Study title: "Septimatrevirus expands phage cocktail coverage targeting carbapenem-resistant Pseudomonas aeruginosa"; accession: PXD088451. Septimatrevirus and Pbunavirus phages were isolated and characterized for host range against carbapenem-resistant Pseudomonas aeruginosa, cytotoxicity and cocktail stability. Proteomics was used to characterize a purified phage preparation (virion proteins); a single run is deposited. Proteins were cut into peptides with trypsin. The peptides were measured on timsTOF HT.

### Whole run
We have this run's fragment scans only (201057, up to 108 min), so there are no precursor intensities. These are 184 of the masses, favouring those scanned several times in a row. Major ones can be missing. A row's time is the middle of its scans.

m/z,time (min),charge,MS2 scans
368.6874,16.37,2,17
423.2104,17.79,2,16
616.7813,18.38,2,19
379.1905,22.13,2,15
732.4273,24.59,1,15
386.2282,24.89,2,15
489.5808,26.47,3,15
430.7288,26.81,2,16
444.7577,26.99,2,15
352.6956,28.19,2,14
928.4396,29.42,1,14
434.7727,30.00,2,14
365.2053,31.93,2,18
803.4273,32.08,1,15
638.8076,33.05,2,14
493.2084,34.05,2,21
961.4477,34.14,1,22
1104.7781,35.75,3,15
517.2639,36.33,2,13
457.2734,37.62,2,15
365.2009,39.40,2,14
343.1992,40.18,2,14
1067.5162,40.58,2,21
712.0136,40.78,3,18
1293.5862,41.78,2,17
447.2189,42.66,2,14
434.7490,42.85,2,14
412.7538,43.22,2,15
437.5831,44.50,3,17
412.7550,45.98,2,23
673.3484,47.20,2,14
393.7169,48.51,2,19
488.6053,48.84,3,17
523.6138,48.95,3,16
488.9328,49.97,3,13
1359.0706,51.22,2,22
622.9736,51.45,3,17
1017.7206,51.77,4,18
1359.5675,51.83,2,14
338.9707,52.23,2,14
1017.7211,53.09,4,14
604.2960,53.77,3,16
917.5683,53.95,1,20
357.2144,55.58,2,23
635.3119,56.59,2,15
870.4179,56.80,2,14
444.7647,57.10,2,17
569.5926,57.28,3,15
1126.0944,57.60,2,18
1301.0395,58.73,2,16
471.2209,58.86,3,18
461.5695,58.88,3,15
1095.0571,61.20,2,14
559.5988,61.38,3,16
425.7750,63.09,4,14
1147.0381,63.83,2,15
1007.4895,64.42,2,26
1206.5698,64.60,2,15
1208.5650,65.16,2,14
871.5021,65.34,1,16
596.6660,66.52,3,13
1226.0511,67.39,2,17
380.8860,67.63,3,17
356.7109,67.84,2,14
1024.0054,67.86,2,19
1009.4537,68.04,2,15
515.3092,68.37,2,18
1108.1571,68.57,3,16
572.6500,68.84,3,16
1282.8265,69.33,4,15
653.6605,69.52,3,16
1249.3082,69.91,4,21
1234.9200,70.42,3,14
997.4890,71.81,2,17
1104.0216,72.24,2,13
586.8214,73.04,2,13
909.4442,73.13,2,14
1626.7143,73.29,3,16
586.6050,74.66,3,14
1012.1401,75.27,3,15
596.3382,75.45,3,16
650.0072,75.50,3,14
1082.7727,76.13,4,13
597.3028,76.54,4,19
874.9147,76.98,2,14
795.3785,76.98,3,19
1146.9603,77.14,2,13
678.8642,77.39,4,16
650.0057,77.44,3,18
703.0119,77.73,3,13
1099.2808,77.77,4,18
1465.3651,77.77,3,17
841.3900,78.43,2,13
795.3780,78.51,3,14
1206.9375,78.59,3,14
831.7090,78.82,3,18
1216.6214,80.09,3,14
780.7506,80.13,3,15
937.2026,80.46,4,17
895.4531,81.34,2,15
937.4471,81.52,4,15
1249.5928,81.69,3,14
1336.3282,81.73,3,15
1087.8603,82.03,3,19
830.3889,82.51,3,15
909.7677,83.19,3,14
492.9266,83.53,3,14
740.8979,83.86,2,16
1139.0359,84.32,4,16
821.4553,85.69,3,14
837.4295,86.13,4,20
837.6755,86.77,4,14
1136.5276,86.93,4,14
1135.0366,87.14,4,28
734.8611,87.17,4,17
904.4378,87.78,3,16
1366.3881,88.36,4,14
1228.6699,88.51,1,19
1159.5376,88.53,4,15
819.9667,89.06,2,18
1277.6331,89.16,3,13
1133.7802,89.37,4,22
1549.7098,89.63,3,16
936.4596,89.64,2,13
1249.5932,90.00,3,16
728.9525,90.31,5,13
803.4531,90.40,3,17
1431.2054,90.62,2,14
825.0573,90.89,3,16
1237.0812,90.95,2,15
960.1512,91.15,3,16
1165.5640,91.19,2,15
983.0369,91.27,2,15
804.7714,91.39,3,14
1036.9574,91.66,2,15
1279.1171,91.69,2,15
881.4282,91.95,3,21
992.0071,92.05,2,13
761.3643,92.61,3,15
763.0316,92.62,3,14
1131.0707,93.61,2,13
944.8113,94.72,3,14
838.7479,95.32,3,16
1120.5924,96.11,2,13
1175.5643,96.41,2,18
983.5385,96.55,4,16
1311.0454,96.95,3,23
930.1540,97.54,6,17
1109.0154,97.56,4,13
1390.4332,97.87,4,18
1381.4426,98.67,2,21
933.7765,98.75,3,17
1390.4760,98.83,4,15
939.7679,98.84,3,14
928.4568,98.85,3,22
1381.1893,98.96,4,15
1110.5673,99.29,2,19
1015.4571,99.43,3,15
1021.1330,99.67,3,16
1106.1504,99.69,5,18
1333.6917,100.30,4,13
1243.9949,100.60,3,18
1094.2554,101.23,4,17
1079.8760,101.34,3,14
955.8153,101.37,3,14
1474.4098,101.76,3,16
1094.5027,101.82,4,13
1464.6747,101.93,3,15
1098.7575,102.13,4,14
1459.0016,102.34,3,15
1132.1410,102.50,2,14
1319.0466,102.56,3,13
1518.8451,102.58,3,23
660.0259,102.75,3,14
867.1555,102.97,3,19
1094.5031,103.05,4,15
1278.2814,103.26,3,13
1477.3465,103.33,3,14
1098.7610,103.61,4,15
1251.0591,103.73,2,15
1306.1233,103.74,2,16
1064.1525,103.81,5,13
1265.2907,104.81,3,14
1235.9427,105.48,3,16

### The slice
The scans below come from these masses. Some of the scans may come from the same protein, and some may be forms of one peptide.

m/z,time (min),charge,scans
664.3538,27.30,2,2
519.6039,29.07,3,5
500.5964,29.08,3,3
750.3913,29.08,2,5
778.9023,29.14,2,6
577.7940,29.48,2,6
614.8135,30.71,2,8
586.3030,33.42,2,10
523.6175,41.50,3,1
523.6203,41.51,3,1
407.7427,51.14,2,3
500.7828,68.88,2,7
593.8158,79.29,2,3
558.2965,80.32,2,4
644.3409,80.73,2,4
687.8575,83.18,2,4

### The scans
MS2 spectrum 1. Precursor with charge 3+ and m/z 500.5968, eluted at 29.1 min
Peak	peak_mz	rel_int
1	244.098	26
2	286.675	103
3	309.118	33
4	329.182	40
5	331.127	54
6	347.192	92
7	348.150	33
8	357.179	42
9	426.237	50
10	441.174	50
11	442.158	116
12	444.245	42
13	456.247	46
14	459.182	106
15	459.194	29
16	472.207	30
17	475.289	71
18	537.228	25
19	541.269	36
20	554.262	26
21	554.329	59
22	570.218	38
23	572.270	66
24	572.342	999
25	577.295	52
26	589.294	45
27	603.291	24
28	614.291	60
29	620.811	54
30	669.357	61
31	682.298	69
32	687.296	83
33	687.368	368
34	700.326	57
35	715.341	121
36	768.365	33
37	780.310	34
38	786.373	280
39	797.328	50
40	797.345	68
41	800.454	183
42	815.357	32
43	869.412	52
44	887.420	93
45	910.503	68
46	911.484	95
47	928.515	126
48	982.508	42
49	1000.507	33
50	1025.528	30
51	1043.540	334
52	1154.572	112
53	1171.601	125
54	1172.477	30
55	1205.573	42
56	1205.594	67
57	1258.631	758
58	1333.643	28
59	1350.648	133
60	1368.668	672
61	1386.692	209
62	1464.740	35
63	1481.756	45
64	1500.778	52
Matches:
* IQSQDQIDPKAEK | almost certain
Source protein: Capsid and scaffold protein (A0A6M4B771, Pseudomonas phage Epa15)
Explained peaks:
  286.675 y5^2+
  329.182 b3
  331.127 SQD internal
  347.192 y3
  357.179 DQI internal
  426.237 PKAE internal
  456.247 y8-NH3^2+
  459.182 QSQD internal
  472.207 DQID internal
  475.289 y4
  554.262 b5-H2O
  554.329 y5-H2O
  572.270 b5
  572.342 y5
  577.295 b10^2+
  620.811 y11-H2O^2+
  669.357 y6-H2O
  687.368 y6
  700.326 b6
  800.454 y7
  910.503 y8-H2O
  911.484 y8-NH3
  928.515 y8
  1025.528 y9-H2O
  1043.540 y9
  1154.572 y10-NH3
  1171.601 y10
  1258.631 y11
  1368.668 y12-H2O
  1386.692 y12

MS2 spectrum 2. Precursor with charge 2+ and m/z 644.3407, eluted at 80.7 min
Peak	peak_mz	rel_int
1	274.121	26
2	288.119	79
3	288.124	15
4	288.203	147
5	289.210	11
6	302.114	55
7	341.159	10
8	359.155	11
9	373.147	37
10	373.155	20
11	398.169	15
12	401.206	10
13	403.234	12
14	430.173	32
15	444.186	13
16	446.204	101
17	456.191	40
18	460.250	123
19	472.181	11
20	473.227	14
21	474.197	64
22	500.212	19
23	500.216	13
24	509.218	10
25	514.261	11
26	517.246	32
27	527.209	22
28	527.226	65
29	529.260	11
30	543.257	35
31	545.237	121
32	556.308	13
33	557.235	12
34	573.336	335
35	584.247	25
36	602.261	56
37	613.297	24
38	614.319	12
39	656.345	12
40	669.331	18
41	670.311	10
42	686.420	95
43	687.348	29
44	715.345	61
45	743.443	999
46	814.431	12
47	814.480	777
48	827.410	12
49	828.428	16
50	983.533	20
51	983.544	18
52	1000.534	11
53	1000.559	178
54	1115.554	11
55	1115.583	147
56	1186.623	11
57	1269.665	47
Matches:
* TADWAGIIGDIR | almost certain
Source protein: Capsid and scaffold protein (A0A6M4B771, Pseudomonas phage Epa15)
Explained peaks:
  274.121 DW-CO internal
  288.119 b3
  288.203 y2
  302.114 DW internal
  403.234 y3
  430.173 DWAG internal
  444.186 ADWA internal
  446.204 a4
  456.191 b4-H2O
  460.250 y4
  474.197 b4
  527.226 b5-H2O
  545.237 b5
  556.308 y5-NH3
  573.336 y5
  584.247 b6-H2O
  602.261 b6
  686.420 y6
  687.348 a7
  715.345 b7
  743.443 y7
  814.480 y8
  828.428 b8
  983.533 y9-NH3
  1000.559 y9
  1115.583 y10
  1186.623 y11

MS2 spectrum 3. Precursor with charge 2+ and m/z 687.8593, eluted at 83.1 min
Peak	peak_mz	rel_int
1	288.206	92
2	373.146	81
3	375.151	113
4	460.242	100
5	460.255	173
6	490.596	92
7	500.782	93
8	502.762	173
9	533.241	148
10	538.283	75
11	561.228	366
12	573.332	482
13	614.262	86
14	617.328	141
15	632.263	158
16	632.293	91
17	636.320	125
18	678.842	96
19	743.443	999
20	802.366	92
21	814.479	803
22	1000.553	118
Against scan 2, the neutral mass is about 87.04 Da heavier. Recurring here: scan 2's y2, y4, y5, y7, y8 and y9. Moved by the same mass: scan 2's b3 to 375.151 (b4 here), b4 to 561.228 (b5 here), b5 to 632.263 (b6 here), b7 to 802.366 (b8 here).
Matches:
* STADWAGIIGDIR | almost certain
Source protein: Capsid and scaffold protein (A0A6M4B771, Pseudomonas phage Epa15)
Explained peaks:
  288.206 y2
  375.151 b4
  460.255 y4
  500.782 y9^2+
  561.228 b5
  573.332 y5
  614.262 b6-H2O
  632.263 b6
  678.842 p-H2O^2+
  743.443 y7
  802.366 b8
  814.479 y8
  1000.553 y9

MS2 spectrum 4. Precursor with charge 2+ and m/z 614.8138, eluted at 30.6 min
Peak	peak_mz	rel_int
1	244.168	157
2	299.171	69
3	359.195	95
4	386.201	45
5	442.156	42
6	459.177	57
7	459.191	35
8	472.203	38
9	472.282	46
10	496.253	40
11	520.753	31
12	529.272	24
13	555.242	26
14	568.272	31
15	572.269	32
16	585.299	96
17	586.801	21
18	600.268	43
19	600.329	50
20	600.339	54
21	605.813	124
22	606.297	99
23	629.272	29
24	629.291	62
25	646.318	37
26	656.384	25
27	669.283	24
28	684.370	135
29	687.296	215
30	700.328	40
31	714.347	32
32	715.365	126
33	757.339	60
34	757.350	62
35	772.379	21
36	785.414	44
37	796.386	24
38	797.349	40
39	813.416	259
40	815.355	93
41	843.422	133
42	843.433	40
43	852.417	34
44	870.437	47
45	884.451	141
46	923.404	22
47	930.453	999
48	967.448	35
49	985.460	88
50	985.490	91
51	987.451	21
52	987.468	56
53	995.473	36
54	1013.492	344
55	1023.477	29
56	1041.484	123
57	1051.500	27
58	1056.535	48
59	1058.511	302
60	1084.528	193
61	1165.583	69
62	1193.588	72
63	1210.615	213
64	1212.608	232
Matches:
* (+57.02)-IQSQDQIDPK | highly likely
Source protein: Capsid and scaffold protein (A0A6M4B771, Pseudomonas phage Epa15)
Explained peaks:
  244.168 y2
  299.171 b2
  359.195 y3
  386.201 b3
  472.203 DQID internal
  472.282 y4
  496.253 b4-H2O
  520.753 y9-H2O^2+
  600.339 y5
  605.813 p-H2O^2+
  606.297 p-NH3^2+
  629.291 b5
  715.365 y6
  757.350 b6
  843.422 y7
  852.417 b7-H2O
  870.437 b7
  930.453 y8
  967.448 b8-H2O
  985.460 b8
  1041.484 y9-NH3
  1058.511 y9

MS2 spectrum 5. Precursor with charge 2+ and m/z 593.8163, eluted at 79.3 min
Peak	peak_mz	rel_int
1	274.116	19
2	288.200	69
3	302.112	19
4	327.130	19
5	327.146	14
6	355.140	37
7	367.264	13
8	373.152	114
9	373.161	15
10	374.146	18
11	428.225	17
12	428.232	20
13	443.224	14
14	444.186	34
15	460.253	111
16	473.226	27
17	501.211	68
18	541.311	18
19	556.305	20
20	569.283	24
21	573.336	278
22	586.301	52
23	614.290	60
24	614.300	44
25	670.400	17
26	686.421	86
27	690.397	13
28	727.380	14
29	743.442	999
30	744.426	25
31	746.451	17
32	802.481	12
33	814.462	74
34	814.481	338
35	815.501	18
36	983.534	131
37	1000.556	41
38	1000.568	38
Compared with scan 2, the neutral mass is about 101.05 Da lighter. Shared peaks include that scan's y2, y4, y5, y6, y7, y8 and y9. Shifted by that mass: scan 2's b4 to 373.152 (b3 here), b5 to 444.186 (b4 here), b6 to 501.211 (b5 here), b7 to 614.290 (b6 here), b8 to 727.380 (b7 here).
Matches:
* ADWAGIIGDIR | almost certain
Source protein: Capsid and scaffold protein (A0A6M4B771, Pseudomonas phage Epa15)
Explained peaks:
  288.200 y2
  302.112 DW internal
  355.140 b3-H2O
  373.152 b3
  428.232 WAGI internal
  443.224 y4-NH3
  444.186 b4
  460.253 y4
  501.211 b5
  556.305 y5-NH3
  573.336 y5
  586.301 a6
  614.290 b6
  686.421 y6
  727.380 b7
  743.442 y7
  814.481 y8
  983.534 y9-NH3
  1000.556 y9

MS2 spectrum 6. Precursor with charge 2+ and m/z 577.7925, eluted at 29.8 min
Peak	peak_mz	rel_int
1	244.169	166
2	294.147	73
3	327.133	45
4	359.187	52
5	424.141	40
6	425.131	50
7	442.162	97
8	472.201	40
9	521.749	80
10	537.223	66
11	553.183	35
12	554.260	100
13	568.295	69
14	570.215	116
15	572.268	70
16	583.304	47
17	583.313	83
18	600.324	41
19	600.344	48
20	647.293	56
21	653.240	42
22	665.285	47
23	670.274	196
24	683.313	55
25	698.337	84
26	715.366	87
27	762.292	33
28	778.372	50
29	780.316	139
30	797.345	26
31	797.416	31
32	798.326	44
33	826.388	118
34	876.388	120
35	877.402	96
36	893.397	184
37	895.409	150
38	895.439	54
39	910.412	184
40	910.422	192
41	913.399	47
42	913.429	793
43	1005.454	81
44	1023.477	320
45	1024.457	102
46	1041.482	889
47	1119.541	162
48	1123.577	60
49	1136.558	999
Compared with scan 4, the neutral mass is about 74.04 Da lighter. The peaks in common include that scan's y2 and y3. Moved by the same mass: that scan's b6 to 683.313.
Matches:
* IQSQDQ(-17.03)IDPK | about even
* IQSQ(-17.03)DQIDPK | less likely
Source protein: Capsid and scaffold protein (A0A6M4B771, Pseudomonas phage Epa15), if the peptide is right
Explained peaks (top candidate):
  244.169 y2
  359.187 y3
  554.260 b5-H2O
  572.268 b5
  583.304 y5
  665.285 b6-H2O
  683.313 b6
  698.337 y6
  778.372 b7-H2O
  826.388 y7
  893.397 b8-H2O
  895.409 y8-H2O
  913.429 y8
  1023.477 y9-H2O
  1024.457 y9-NH3
  1041.482 y9

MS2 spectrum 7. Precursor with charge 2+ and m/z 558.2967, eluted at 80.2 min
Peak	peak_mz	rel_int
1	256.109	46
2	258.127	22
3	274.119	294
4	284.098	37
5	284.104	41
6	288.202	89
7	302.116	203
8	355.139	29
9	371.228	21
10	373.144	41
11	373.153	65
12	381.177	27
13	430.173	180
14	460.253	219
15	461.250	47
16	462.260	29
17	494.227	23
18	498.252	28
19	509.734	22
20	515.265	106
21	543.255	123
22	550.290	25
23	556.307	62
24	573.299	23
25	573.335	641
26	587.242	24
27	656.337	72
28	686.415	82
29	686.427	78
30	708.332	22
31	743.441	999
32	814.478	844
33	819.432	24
Against scan 5, this peptide measures about 71.04 Da lighter. The peaks in common include scan 5's y2, y4, y5, y6, y7 and y8. Shifted by that mass: that scan's b3 to 302.116 (b2 here), b4 to 373.153 (b3 here), b5 to 430.173 (b4 here), b6 to 543.255 (b5 here), b7 to 656.337 (b6 here).
Matches:
* DWAGIIGDIR | almost certain
Source protein: Capsid and scaffold protein (A0A6M4B771, Pseudomonas phage Epa15)
Explained peaks:
  274.119 a2
  284.104 b2-H2O
  288.202 y2
  302.116 b2
  355.139 b3-H2O
  373.153 b3
  430.173 b4
  460.253 y4
  515.265 a5
  543.255 b5
  556.307 y5-NH3
  573.335 y5
  656.337 b6
  686.415 y6
  743.441 y7
  814.478 y8

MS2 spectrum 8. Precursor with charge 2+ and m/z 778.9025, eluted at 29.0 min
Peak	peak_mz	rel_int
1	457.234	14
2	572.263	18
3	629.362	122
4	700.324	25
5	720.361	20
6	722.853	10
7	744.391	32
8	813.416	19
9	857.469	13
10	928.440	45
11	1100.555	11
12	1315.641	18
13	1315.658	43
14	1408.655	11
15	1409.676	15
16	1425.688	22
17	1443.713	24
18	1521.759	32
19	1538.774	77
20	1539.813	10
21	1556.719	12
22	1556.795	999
Compared with scan 1, this peptide measures about 57.02 Da heavier. The peaks in common include that scan's b5 and b6. Shifted by that mass: that scan's y5 to 629.362, y6 to 744.391, y7 to 857.469, y9 to 1100.555, y11 to 1315.641.
Matches:
* IQSQDQIDPK(+57.02)AEK | about even
* IQSQDQIDPKAE(+57.02)K | less likely
* IQSQDQIDPKAEK(+57.02) | less likely
Source protein: Capsid and scaffold protein (A0A6M4B771, Pseudomonas phage Epa15), if the peptide is right
Explained peaks (top candidate):
  457.234 b4
  572.263 b5
  629.362 y5
  700.324 b6
  744.391 y6
  813.416 b7
  857.469 y7
  928.440 b8
  1100.555 y9
  1315.641 y11
  1425.688 y12-H2O
  1443.713 y12
  1556.795 p

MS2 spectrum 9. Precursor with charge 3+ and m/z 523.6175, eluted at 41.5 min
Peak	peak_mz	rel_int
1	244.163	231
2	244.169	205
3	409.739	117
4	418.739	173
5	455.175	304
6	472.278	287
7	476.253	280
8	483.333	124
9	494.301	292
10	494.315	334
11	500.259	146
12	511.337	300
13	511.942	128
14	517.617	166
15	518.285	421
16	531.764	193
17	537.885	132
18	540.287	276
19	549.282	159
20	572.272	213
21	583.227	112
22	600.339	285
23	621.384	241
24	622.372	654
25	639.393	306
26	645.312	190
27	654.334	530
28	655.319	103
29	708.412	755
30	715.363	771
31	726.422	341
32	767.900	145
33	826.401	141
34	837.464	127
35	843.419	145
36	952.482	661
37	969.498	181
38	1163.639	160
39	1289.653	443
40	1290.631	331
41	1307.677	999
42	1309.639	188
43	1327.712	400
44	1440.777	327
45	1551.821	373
Compared with scan 4, the neutral mass is about 340.22 Da heavier. Shared peaks include that scan's y2, y4, y5, y6 and y7. Shifted by that mass: that scan's b2 to 639.393 (b5 here), b3 to 726.422 (b6 here), b5 to 969.498 (b8 here).
Matches:
* QLRIQSQDQIDPK | almost certain
Source protein: Capsid and scaffold protein (A0A6M4B771, Pseudomonas phage Epa15)
Explained peaks:
  244.163 y2
  418.739 b7-H2O^2+
  472.278 y4
  476.253 b8-H2O^2+
  494.315 b4-NH3
  511.337 b4
  517.617 p-H2O^3+
  540.287 b9-H2O^2+
  549.282 b9^2+
  600.339 y5
  621.384 b5-H2O
  622.372 b5-NH3
  639.393 b5
  654.334 b11-H2O^2+
  708.412 b6-H2O
  715.363 y6
  726.422 b6
  826.401 y7-NH3
  837.464 b7-NH3
  843.419 y7
  952.482 b8-NH3
  969.498 b8
  1307.677 b11-H2O
  1327.712 y11
  1440.777 y12

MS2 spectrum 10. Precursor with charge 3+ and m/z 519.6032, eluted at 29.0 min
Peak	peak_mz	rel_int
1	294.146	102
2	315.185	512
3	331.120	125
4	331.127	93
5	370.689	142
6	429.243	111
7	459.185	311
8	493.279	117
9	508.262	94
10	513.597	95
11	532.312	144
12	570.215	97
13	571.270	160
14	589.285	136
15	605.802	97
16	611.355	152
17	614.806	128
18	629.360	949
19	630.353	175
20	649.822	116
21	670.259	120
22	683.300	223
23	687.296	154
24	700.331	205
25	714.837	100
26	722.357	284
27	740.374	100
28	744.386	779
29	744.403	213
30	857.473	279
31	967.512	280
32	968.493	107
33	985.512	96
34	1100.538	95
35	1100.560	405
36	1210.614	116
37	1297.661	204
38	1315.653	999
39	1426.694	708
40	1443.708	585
Relative to scan 1, the neutral mass is about 57.02 Da heavier. Shared peaks include that scan's b6. Moved by the same mass, divided by the ion's charge: that scan's b10^2+ to 605.802, y4 to 532.312, y5 to 629.360, y5^2+ to 315.185, y6 to 744.386.
Matches:
* IQSQDQIDPK(+57.02)AEK | about even
* IQSQDQIDPKAEK(+57.02) | less likely
* IQSQDQIDPKAE(+57.02)K | less likely
Source protein: Capsid and scaffold protein (A0A6M4B771, Pseudomonas phage Epa15), if the peptide is right
Explained peaks (top candidate):
  315.185 y5^2+
  331.127 SQD internal
  429.243 y7^2+
  459.185 QSQD internal
  493.279 y8^2+
  513.597 p-H2O^3+
  532.312 y4
  605.802 b10^2+
  611.355 y5-H2O
  614.806 y10^2+
  629.360 y5
  649.822 y11-NH3^2+
  683.300 b6-NH3
  700.331 b6
  722.357 y12^2+
  744.386 y6
  857.473 y7
  967.512 y8-H2O
  968.493 y8-NH3
  985.512 y8
  1100.560 y9
  1210.614 b10
  1297.661 y11-H2O
  1315.653 y11
  1426.694 y12-NH3
  1443.708 y12

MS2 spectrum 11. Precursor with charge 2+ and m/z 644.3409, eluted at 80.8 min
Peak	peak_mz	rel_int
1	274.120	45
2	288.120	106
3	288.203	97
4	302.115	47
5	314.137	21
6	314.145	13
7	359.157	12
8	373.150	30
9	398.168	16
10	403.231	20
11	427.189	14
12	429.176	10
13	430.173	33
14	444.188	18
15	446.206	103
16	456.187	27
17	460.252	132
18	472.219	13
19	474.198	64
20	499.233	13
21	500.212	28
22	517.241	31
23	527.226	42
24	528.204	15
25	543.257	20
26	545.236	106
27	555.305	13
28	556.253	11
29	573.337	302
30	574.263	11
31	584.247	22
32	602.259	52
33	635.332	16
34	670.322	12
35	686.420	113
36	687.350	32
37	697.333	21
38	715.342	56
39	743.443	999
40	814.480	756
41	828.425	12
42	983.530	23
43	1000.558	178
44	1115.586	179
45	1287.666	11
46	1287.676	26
Same precursor as scan 2 and at about the same time. Shared peaks include that scan's y3, y4, y5, y6, y7, y8, y9 and y10.
Matches:
* TADWAGIIGDIR | almost certain
Source protein: Capsid and scaffold protein (A0A6M4B771, Pseudomonas phage Epa15)
Explained peaks:
  274.120 DW-CO internal
  288.120 b3
  288.203 y2
  302.115 DW internal
  373.150 ADW internal
  403.231 y3
  430.173 DWAG internal
  444.188 ADWA internal
  446.206 a4
  456.187 b4-H2O
  460.252 y4
  474.198 b4
  517.241 a5
  527.226 b5-H2O
  545.236 b5
  573.337 y5
  574.263 a6
  584.247 b6-H2O
  602.259 b6
  635.332 p-H2O^2+
  686.420 y6
  687.350 a7
  697.333 b7-H2O
  715.342 b7
  743.443 y7
  814.480 y8
  828.425 b8
  983.530 y9-NH3
  1000.558 y9
  1115.586 y10
  1287.666 p

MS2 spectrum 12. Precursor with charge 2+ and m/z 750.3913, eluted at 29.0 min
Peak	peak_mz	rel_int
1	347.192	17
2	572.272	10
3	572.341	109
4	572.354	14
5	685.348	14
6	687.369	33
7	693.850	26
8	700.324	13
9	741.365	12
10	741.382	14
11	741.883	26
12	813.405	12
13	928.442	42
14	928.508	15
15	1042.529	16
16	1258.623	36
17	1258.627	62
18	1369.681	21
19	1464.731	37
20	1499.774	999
Same neutral mass as scan 1, in a different charge state and at about the same time. Recurring here: that scan's b5, b6, y3, y5, y6, y8 and y11.
Matches:
* IQSQDQIDPKAEK | almost certain
Source protein: Capsid and scaffold protein (A0A6M4B771, Pseudomonas phage Epa15)
Explained peaks:
  347.192 y3
  572.272 b5
  572.341 y5
  687.369 y6
  693.850 y12^2+
  700.324 b6
  741.382 p-H2O^2+
  741.883 p-NH3^2+
  813.405 b7
  928.442 b8
  928.508 y8
  1258.627 y11
  1369.681 y12-NH3
  1499.774 p

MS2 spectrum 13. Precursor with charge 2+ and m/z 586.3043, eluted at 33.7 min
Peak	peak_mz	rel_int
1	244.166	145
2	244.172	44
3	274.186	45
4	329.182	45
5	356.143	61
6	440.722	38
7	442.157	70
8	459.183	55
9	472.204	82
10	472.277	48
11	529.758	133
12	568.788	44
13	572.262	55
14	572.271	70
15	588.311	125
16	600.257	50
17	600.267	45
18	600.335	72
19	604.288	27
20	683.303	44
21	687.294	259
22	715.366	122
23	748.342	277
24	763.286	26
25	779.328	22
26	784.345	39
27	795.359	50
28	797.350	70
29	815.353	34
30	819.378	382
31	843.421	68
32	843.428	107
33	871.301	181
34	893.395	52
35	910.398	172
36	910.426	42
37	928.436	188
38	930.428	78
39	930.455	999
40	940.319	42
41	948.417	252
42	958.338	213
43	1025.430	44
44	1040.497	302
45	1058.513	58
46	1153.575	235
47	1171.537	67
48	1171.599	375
Against scan 4, the neutral mass is about 57.02 Da lighter. The peaks in common include scan 4's y2, y4, y5, y6, y7, y8 and y9. Moved by the same mass: that scan's b3 to 329.182, b5 to 572.271, b8 to 928.436.
Matches:
* IQSQDQIDPK | almost certain
Source protein: Capsid and scaffold protein (A0A6M4B771, Pseudomonas phage Epa15)
Explained peaks:
  244.166 y2
  329.182 b3
  459.183 QSQD internal
  472.204 DQID internal
  472.277 y4
  529.758 y9^2+
  572.271 b5
  600.335 y5
  683.303 b6-NH3
  715.366 y6
  843.421 y7
  910.426 b8-H2O
  928.436 b8
  930.455 y8
  1040.497 y9-H2O
  1058.513 y9
  1171.599 p

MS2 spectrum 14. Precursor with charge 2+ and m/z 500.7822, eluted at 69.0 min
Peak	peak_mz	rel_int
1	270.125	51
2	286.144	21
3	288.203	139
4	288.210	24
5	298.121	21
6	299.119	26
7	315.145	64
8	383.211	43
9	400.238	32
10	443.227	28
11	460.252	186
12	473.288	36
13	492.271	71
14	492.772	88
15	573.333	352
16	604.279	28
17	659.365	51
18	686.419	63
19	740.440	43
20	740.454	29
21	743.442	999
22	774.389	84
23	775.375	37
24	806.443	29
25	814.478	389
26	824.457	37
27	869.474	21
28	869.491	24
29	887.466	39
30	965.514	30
Relative to scan 7, this peptide measures about 115.03 Da lighter. Recurring here: scan 7's y2, y4, y5, y6, y7 and y8. Moved by the same mass: scan 7's b4 to 315.145 (b3 here).
Matches:
* WAGIIGDIR | almost certain
Source protein: Capsid and scaffold protein (A0A6M4B771, Pseudomonas phage Epa15)
Explained peaks:
  288.203 y2
  315.145 b3
  443.227 y4-NH3
  460.252 y4
  492.271 p-NH3^2+
  492.772 p-NH3^2+ M+1
  573.333 y5
  686.419 y6
  743.442 y7
  814.478 y8

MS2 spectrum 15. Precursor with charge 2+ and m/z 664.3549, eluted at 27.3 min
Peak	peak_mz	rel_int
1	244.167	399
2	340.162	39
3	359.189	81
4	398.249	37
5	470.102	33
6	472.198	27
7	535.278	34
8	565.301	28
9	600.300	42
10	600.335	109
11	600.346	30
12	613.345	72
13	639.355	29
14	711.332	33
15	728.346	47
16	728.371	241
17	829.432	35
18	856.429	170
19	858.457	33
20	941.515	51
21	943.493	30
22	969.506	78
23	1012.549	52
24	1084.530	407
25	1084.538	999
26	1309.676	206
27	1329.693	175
Compared with scan 4, this peptide measures about 99.08 Da heavier. The peaks in common include scan 4's y2, y3 and y5. Shifted by that mass: scan 4's b2 to 398.249 (b3 here), b5 to 728.371 (b6 here), b6 to 856.429 (b7 here), b7 to 969.506 (b8 here), b8 to 1084.538 (b9 here).
Matches:
* RIQSQDQIDPK | almost certain
Source protein: Capsid and scaffold protein (A0A6M4B771, Pseudomonas phage Epa15)
Explained peaks:
  244.167 y2
  359.189 y3
  398.249 b3
  600.335 y5
  613.345 b5
  711.332 b6-NH3
  728.371 b6
  856.429 b7
  941.515 a8
  969.506 b8
  1084.538 b9

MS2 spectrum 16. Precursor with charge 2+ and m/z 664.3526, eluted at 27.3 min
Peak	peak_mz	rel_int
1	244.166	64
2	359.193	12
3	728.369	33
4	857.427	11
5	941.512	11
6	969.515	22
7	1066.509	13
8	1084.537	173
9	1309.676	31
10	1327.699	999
Same precursor as scan 15 and at about the same time. The peaks in common include scan 15's b6, b8, b9, y2 and y3.
Matches:
* RIQSQDQIDPK | highly likely
Source protein: Capsid and scaffold protein (A0A6M4B771, Pseudomonas phage Epa15)
Explained peaks:
  244.166 y2
  359.193 y3
  728.369 b6
  941.512 a8
  969.515 b8
  1084.537 b9
  1327.699 p

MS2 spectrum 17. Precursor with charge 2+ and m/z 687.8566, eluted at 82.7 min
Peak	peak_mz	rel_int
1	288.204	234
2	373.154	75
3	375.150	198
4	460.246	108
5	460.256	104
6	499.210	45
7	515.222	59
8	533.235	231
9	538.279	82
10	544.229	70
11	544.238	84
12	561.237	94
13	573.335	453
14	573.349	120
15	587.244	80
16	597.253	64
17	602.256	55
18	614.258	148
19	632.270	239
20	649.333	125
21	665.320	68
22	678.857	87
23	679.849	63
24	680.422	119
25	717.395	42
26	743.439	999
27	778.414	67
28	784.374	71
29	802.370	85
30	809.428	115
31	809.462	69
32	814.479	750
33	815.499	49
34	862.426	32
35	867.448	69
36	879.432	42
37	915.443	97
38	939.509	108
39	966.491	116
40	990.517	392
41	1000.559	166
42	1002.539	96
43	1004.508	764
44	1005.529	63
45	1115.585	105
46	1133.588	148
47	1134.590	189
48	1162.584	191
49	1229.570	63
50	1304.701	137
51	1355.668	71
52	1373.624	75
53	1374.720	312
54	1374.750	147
The same precursor as scan 3 and at about the same time. The peaks in common include scan 3's b6, b8, y2, y4, y5, y7, y8 and y9.
Matches:
* STADWAGIIGDIR | almost certain
Source protein: Capsid and scaffold protein (A0A6M4B771, Pseudomonas phage Epa15)
Explained peaks:
  288.204 y2
  373.154 ADW internal
  375.150 b4
  460.256 y4
  533.235 a5
  561.237 b5
  573.335 y5
  614.258 b6-H2O
  632.270 b6
  678.857 p-H2O^2+
  743.439 y7
  784.374 b8-H2O
  802.370 b8
  814.479 y8
  915.443 b9
  1000.559 y9
  1115.585 y10

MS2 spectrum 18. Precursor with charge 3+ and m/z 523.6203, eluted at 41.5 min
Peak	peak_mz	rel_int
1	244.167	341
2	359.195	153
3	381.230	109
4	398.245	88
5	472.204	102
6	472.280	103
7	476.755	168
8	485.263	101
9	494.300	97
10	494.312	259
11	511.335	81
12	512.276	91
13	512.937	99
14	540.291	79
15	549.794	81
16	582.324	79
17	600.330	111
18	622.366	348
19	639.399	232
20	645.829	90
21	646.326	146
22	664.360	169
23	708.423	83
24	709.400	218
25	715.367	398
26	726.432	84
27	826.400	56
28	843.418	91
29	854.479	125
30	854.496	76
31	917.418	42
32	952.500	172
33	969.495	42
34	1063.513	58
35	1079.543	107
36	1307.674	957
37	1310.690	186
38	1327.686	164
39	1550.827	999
The same precursor as scan 9 and at about the same time. Recurring here: scan 9's b6, b8, y2, y4, y5, y6, y7 and y11.
Matches:
* QLRIQSQDQIDPK | almost certain
Source protein: Capsid and scaffold protein (A0A6M4B771, Pseudomonas phage Epa15)
Explained peaks:
  244.167 y2
  359.195 y3
  381.230 b3-NH3
  398.245 b3
  472.204 DQID internal
  472.280 y4
  476.755 b8-NH3^2+
  485.263 b8^2+
  494.312 b4-NH3
  511.335 b4
  540.291 b9-H2O^2+
  582.324 y5-H2O
  600.330 y5
  622.366 b5-NH3
  639.399 b5
  664.360 y11^2+
  708.423 b6-H2O
  709.400 b6-NH3
  715.367 y6
  726.432 b6
  826.400 y7-NH3
  843.418 y7
  854.479 b7
  952.500 b8-NH3
  969.495 b8
  1079.543 b9-H2O
  1307.674 b11-H2O
  1310.690 y11-NH3
  1327.686 y11

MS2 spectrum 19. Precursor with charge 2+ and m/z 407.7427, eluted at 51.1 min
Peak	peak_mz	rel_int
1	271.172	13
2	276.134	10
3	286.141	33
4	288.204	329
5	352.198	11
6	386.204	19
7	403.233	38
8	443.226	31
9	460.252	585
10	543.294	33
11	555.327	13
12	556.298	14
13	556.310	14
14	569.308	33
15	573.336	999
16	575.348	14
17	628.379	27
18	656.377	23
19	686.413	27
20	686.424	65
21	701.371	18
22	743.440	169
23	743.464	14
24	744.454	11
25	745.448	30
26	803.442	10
Relative to scan 14, this peptide measures about 186.08 Da lighter. Shared peaks include scan 14's y2, y4, y5, y6 and y7.
Matches:
* AGIIGDIR | almost certain
Source protein: Capsid and scaffold protein (A0A6M4B771, Pseudomonas phage Epa15)
Explained peaks:
  271.172 y2-NH3
  286.141 IGD internal
  288.204 y2
  386.204 y3-NH3
  403.233 y3
  443.226 y4-NH3
  460.252 y4
  555.327 y5-H2O
  556.310 y5-NH3
  573.336 y5
  686.424 y6
  743.440 y7

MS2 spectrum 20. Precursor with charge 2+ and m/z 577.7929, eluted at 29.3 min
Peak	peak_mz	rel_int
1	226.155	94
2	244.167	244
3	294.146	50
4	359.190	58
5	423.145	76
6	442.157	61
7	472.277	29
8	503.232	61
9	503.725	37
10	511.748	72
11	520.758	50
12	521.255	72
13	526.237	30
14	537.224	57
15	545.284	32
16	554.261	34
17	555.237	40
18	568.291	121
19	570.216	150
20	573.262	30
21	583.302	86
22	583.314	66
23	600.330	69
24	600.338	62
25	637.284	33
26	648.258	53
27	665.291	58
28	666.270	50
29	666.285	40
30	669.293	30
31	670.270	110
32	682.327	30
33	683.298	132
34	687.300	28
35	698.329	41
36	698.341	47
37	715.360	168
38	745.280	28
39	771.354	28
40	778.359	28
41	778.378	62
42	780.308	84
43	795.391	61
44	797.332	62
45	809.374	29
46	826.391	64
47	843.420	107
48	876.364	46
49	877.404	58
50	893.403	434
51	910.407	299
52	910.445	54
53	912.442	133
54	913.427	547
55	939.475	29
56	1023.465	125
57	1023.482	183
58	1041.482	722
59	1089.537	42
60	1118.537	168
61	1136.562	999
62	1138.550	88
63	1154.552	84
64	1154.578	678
Against scan 13, this peptide measures about 17.02 Da lighter. Shared peaks include scan 13's y2, y4, y5, y6 and y7. Moved by the same mass, divided by the ion's charge: scan 13's b5 to 555.237, y9 to 1041.482, y9^2+ to 521.255.
Matches:
* IQ(-17.03)SQDQIDPK | about even
* IQSQ(-17.03)DQIDPK | less likely
Source protein: Capsid and scaffold protein (A0A6M4B771, Pseudomonas phage Epa15), if the peptide is right
Explained peaks (top candidate):
  226.155 y2-H2O
  244.167 y2
  294.146 b3-H2O
  359.190 y3
  442.157 Q(-17.03)SQD internal
  472.277 y4
  521.255 y9^2+
  537.224 b5-H2O
  555.237 b5
  583.314 y5-NH3
  600.338 y5
  665.291 b6-H2O
  666.270 b6-NH3
  683.298 b6
  698.341 y6-NH3
  715.360 y6
  778.378 b7-H2O
  826.391 y7-NH3
  843.420 y7
  893.403 b8-H2O
  912.442 y8-H2O
  913.427 y8-NH3
  1023.482 y9-H2O
  1041.482 y9

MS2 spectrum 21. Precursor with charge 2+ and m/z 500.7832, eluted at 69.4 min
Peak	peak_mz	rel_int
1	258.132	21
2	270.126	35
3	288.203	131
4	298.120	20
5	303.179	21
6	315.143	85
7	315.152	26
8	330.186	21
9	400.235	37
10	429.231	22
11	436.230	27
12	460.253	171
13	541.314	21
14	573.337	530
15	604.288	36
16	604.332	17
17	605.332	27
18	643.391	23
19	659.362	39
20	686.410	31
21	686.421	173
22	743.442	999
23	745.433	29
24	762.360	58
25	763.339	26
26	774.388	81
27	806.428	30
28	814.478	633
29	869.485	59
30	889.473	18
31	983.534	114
The same precursor as scan 14 and at about the same time. The peaks in common include that scan's b3, y2, y4, y5, y6, y7 and y8.
Matches:
* WAGIIGDIR | almost certain
Source protein: Capsid and scaffold protein (A0A6M4B771, Pseudomonas phage Epa15)
Explained peaks:
  288.203 y2
  315.143 b3
  460.253 y4
  541.314 b5
  573.337 y5
  686.421 y6
  743.442 y7
  814.478 y8

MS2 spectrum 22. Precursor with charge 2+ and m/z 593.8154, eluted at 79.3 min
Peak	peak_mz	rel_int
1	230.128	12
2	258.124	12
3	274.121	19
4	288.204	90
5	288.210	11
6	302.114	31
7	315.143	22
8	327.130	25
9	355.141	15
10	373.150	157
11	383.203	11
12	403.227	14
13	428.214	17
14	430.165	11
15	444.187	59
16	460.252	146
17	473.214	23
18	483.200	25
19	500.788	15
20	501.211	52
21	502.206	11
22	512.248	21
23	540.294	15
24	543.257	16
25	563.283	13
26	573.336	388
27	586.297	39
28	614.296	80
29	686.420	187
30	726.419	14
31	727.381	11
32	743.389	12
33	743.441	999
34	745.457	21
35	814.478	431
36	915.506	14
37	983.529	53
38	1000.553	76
Same precursor as scan 5 and at about the same time. Recurring here: scan 5's b7, y2, y4, y5, y6, y7, y8 and y9.
Matches:
* ADWAGIIGDIR | almost certain
Source protein: Capsid and scaffold protein (A0A6M4B771, Pseudomonas phage Epa15)
Explained peaks:
  230.128 WA-CO internal
  258.124 WA internal
  274.121 DW-CO internal
  288.204 y2
  302.114 DW internal
  315.143 WAG internal
  355.141 b3-H2O
  373.150 b3
  403.227 y3
  444.187 b4
  460.252 y4
  473.214 a5
  483.200 b5-H2O
  500.788 y9^2+
  501.211 b5
  573.336 y5
  586.297 a6
  614.296 b6
  686.420 y6
  726.419 y7-NH3
  727.381 b7
  743.441 y7
  814.478 y8
  983.529 y9-NH3
  1000.553 y9

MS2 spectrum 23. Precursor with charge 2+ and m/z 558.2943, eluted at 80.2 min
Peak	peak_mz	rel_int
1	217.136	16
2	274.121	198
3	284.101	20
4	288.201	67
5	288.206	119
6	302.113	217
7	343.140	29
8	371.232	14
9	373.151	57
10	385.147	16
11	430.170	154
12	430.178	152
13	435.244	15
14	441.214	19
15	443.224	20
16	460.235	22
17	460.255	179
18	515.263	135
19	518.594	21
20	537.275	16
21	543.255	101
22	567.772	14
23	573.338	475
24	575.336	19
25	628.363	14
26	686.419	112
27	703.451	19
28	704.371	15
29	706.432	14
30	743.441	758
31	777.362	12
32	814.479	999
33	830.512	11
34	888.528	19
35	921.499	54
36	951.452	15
Same precursor as scan 7 and at about the same time. Recurring here: that scan's b4, b5, y2, y4, y5, y6, y7 and y8.
Matches:
* DWAGIIGDIR | almost certain
Source protein: Capsid and scaffold protein (A0A6M4B771, Pseudomonas phage Epa15)
Explained peaks:
  274.121 a2
  284.101 b2-H2O
  288.201 y2
  302.113 b2
  373.151 b3
  430.170 b4
  443.224 y4-NH3
  460.255 y4
  515.263 a5
  543.255 b5
  573.338 y5
  686.419 y6
  743.441 y7
  814.479 y8

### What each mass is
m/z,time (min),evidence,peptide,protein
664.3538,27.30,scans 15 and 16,RIQSQDQIDPK,Capsid and scaffold protein (A0A6M4B771)
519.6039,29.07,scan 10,IQSQDQIDPK(+57.02)AEK (uncertain),"Capsid and scaffold protein (A0A6M4B771), if the peptide is right"
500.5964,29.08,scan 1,IQSQDQIDPKAEK,Capsid and scaffold protein (A0A6M4B771)
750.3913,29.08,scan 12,IQSQDQIDPKAEK,Capsid and scaffold protein (A0A6M4B771)
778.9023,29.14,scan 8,IQSQDQIDPK(+57.02)AEK (uncertain),"Capsid and scaffold protein (A0A6M4B771), if the peptide is right"
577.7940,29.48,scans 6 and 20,IQ(-17.03)SQDQIDPK (uncertain),"Capsid and scaffold protein (A0A6M4B771), if the peptide is right"
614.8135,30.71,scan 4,(+57.02)-IQSQDQIDPK,Capsid and scaffold protein (A0A6M4B771)
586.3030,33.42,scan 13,IQSQDQIDPK,Capsid and scaffold protein (A0A6M4B771)
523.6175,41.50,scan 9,QLRIQSQDQIDPK,Capsid and scaffold protein (A0A6M4B771)
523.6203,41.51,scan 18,QLRIQSQDQIDPK,Capsid and scaffold protein (A0A6M4B771)
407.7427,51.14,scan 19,AGIIGDIR,Capsid and scaffold protein (A0A6M4B771)
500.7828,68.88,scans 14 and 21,WAGIIGDIR,Capsid and scaffold protein (A0A6M4B771)
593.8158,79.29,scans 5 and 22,ADWAGIIGDIR,Capsid and scaffold protein (A0A6M4B771)
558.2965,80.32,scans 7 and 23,DWAGIIGDIR,Capsid and scaffold protein (A0A6M4B771)
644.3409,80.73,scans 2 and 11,TADWAGIIGDIR,Capsid and scaffold protein (A0A6M4B771)
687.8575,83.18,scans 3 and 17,STADWAGIIGDIR,Capsid and scaffold protein (A0A6M4B771)

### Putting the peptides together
- Scans 1, 2, 3, 4, 5, 7, 9, 11, 12, 13, 14, 15, 16, 17, 18, 19, 21, 22 and 23: 10 peptides of Capsid and scaffold protein (A0A6M4B771, Pseudomonas phage Epa15). These scans cover residues 228-240 and 245-260 of its 382 residues. Scans 6, 8, 10 and 20 may belong here too.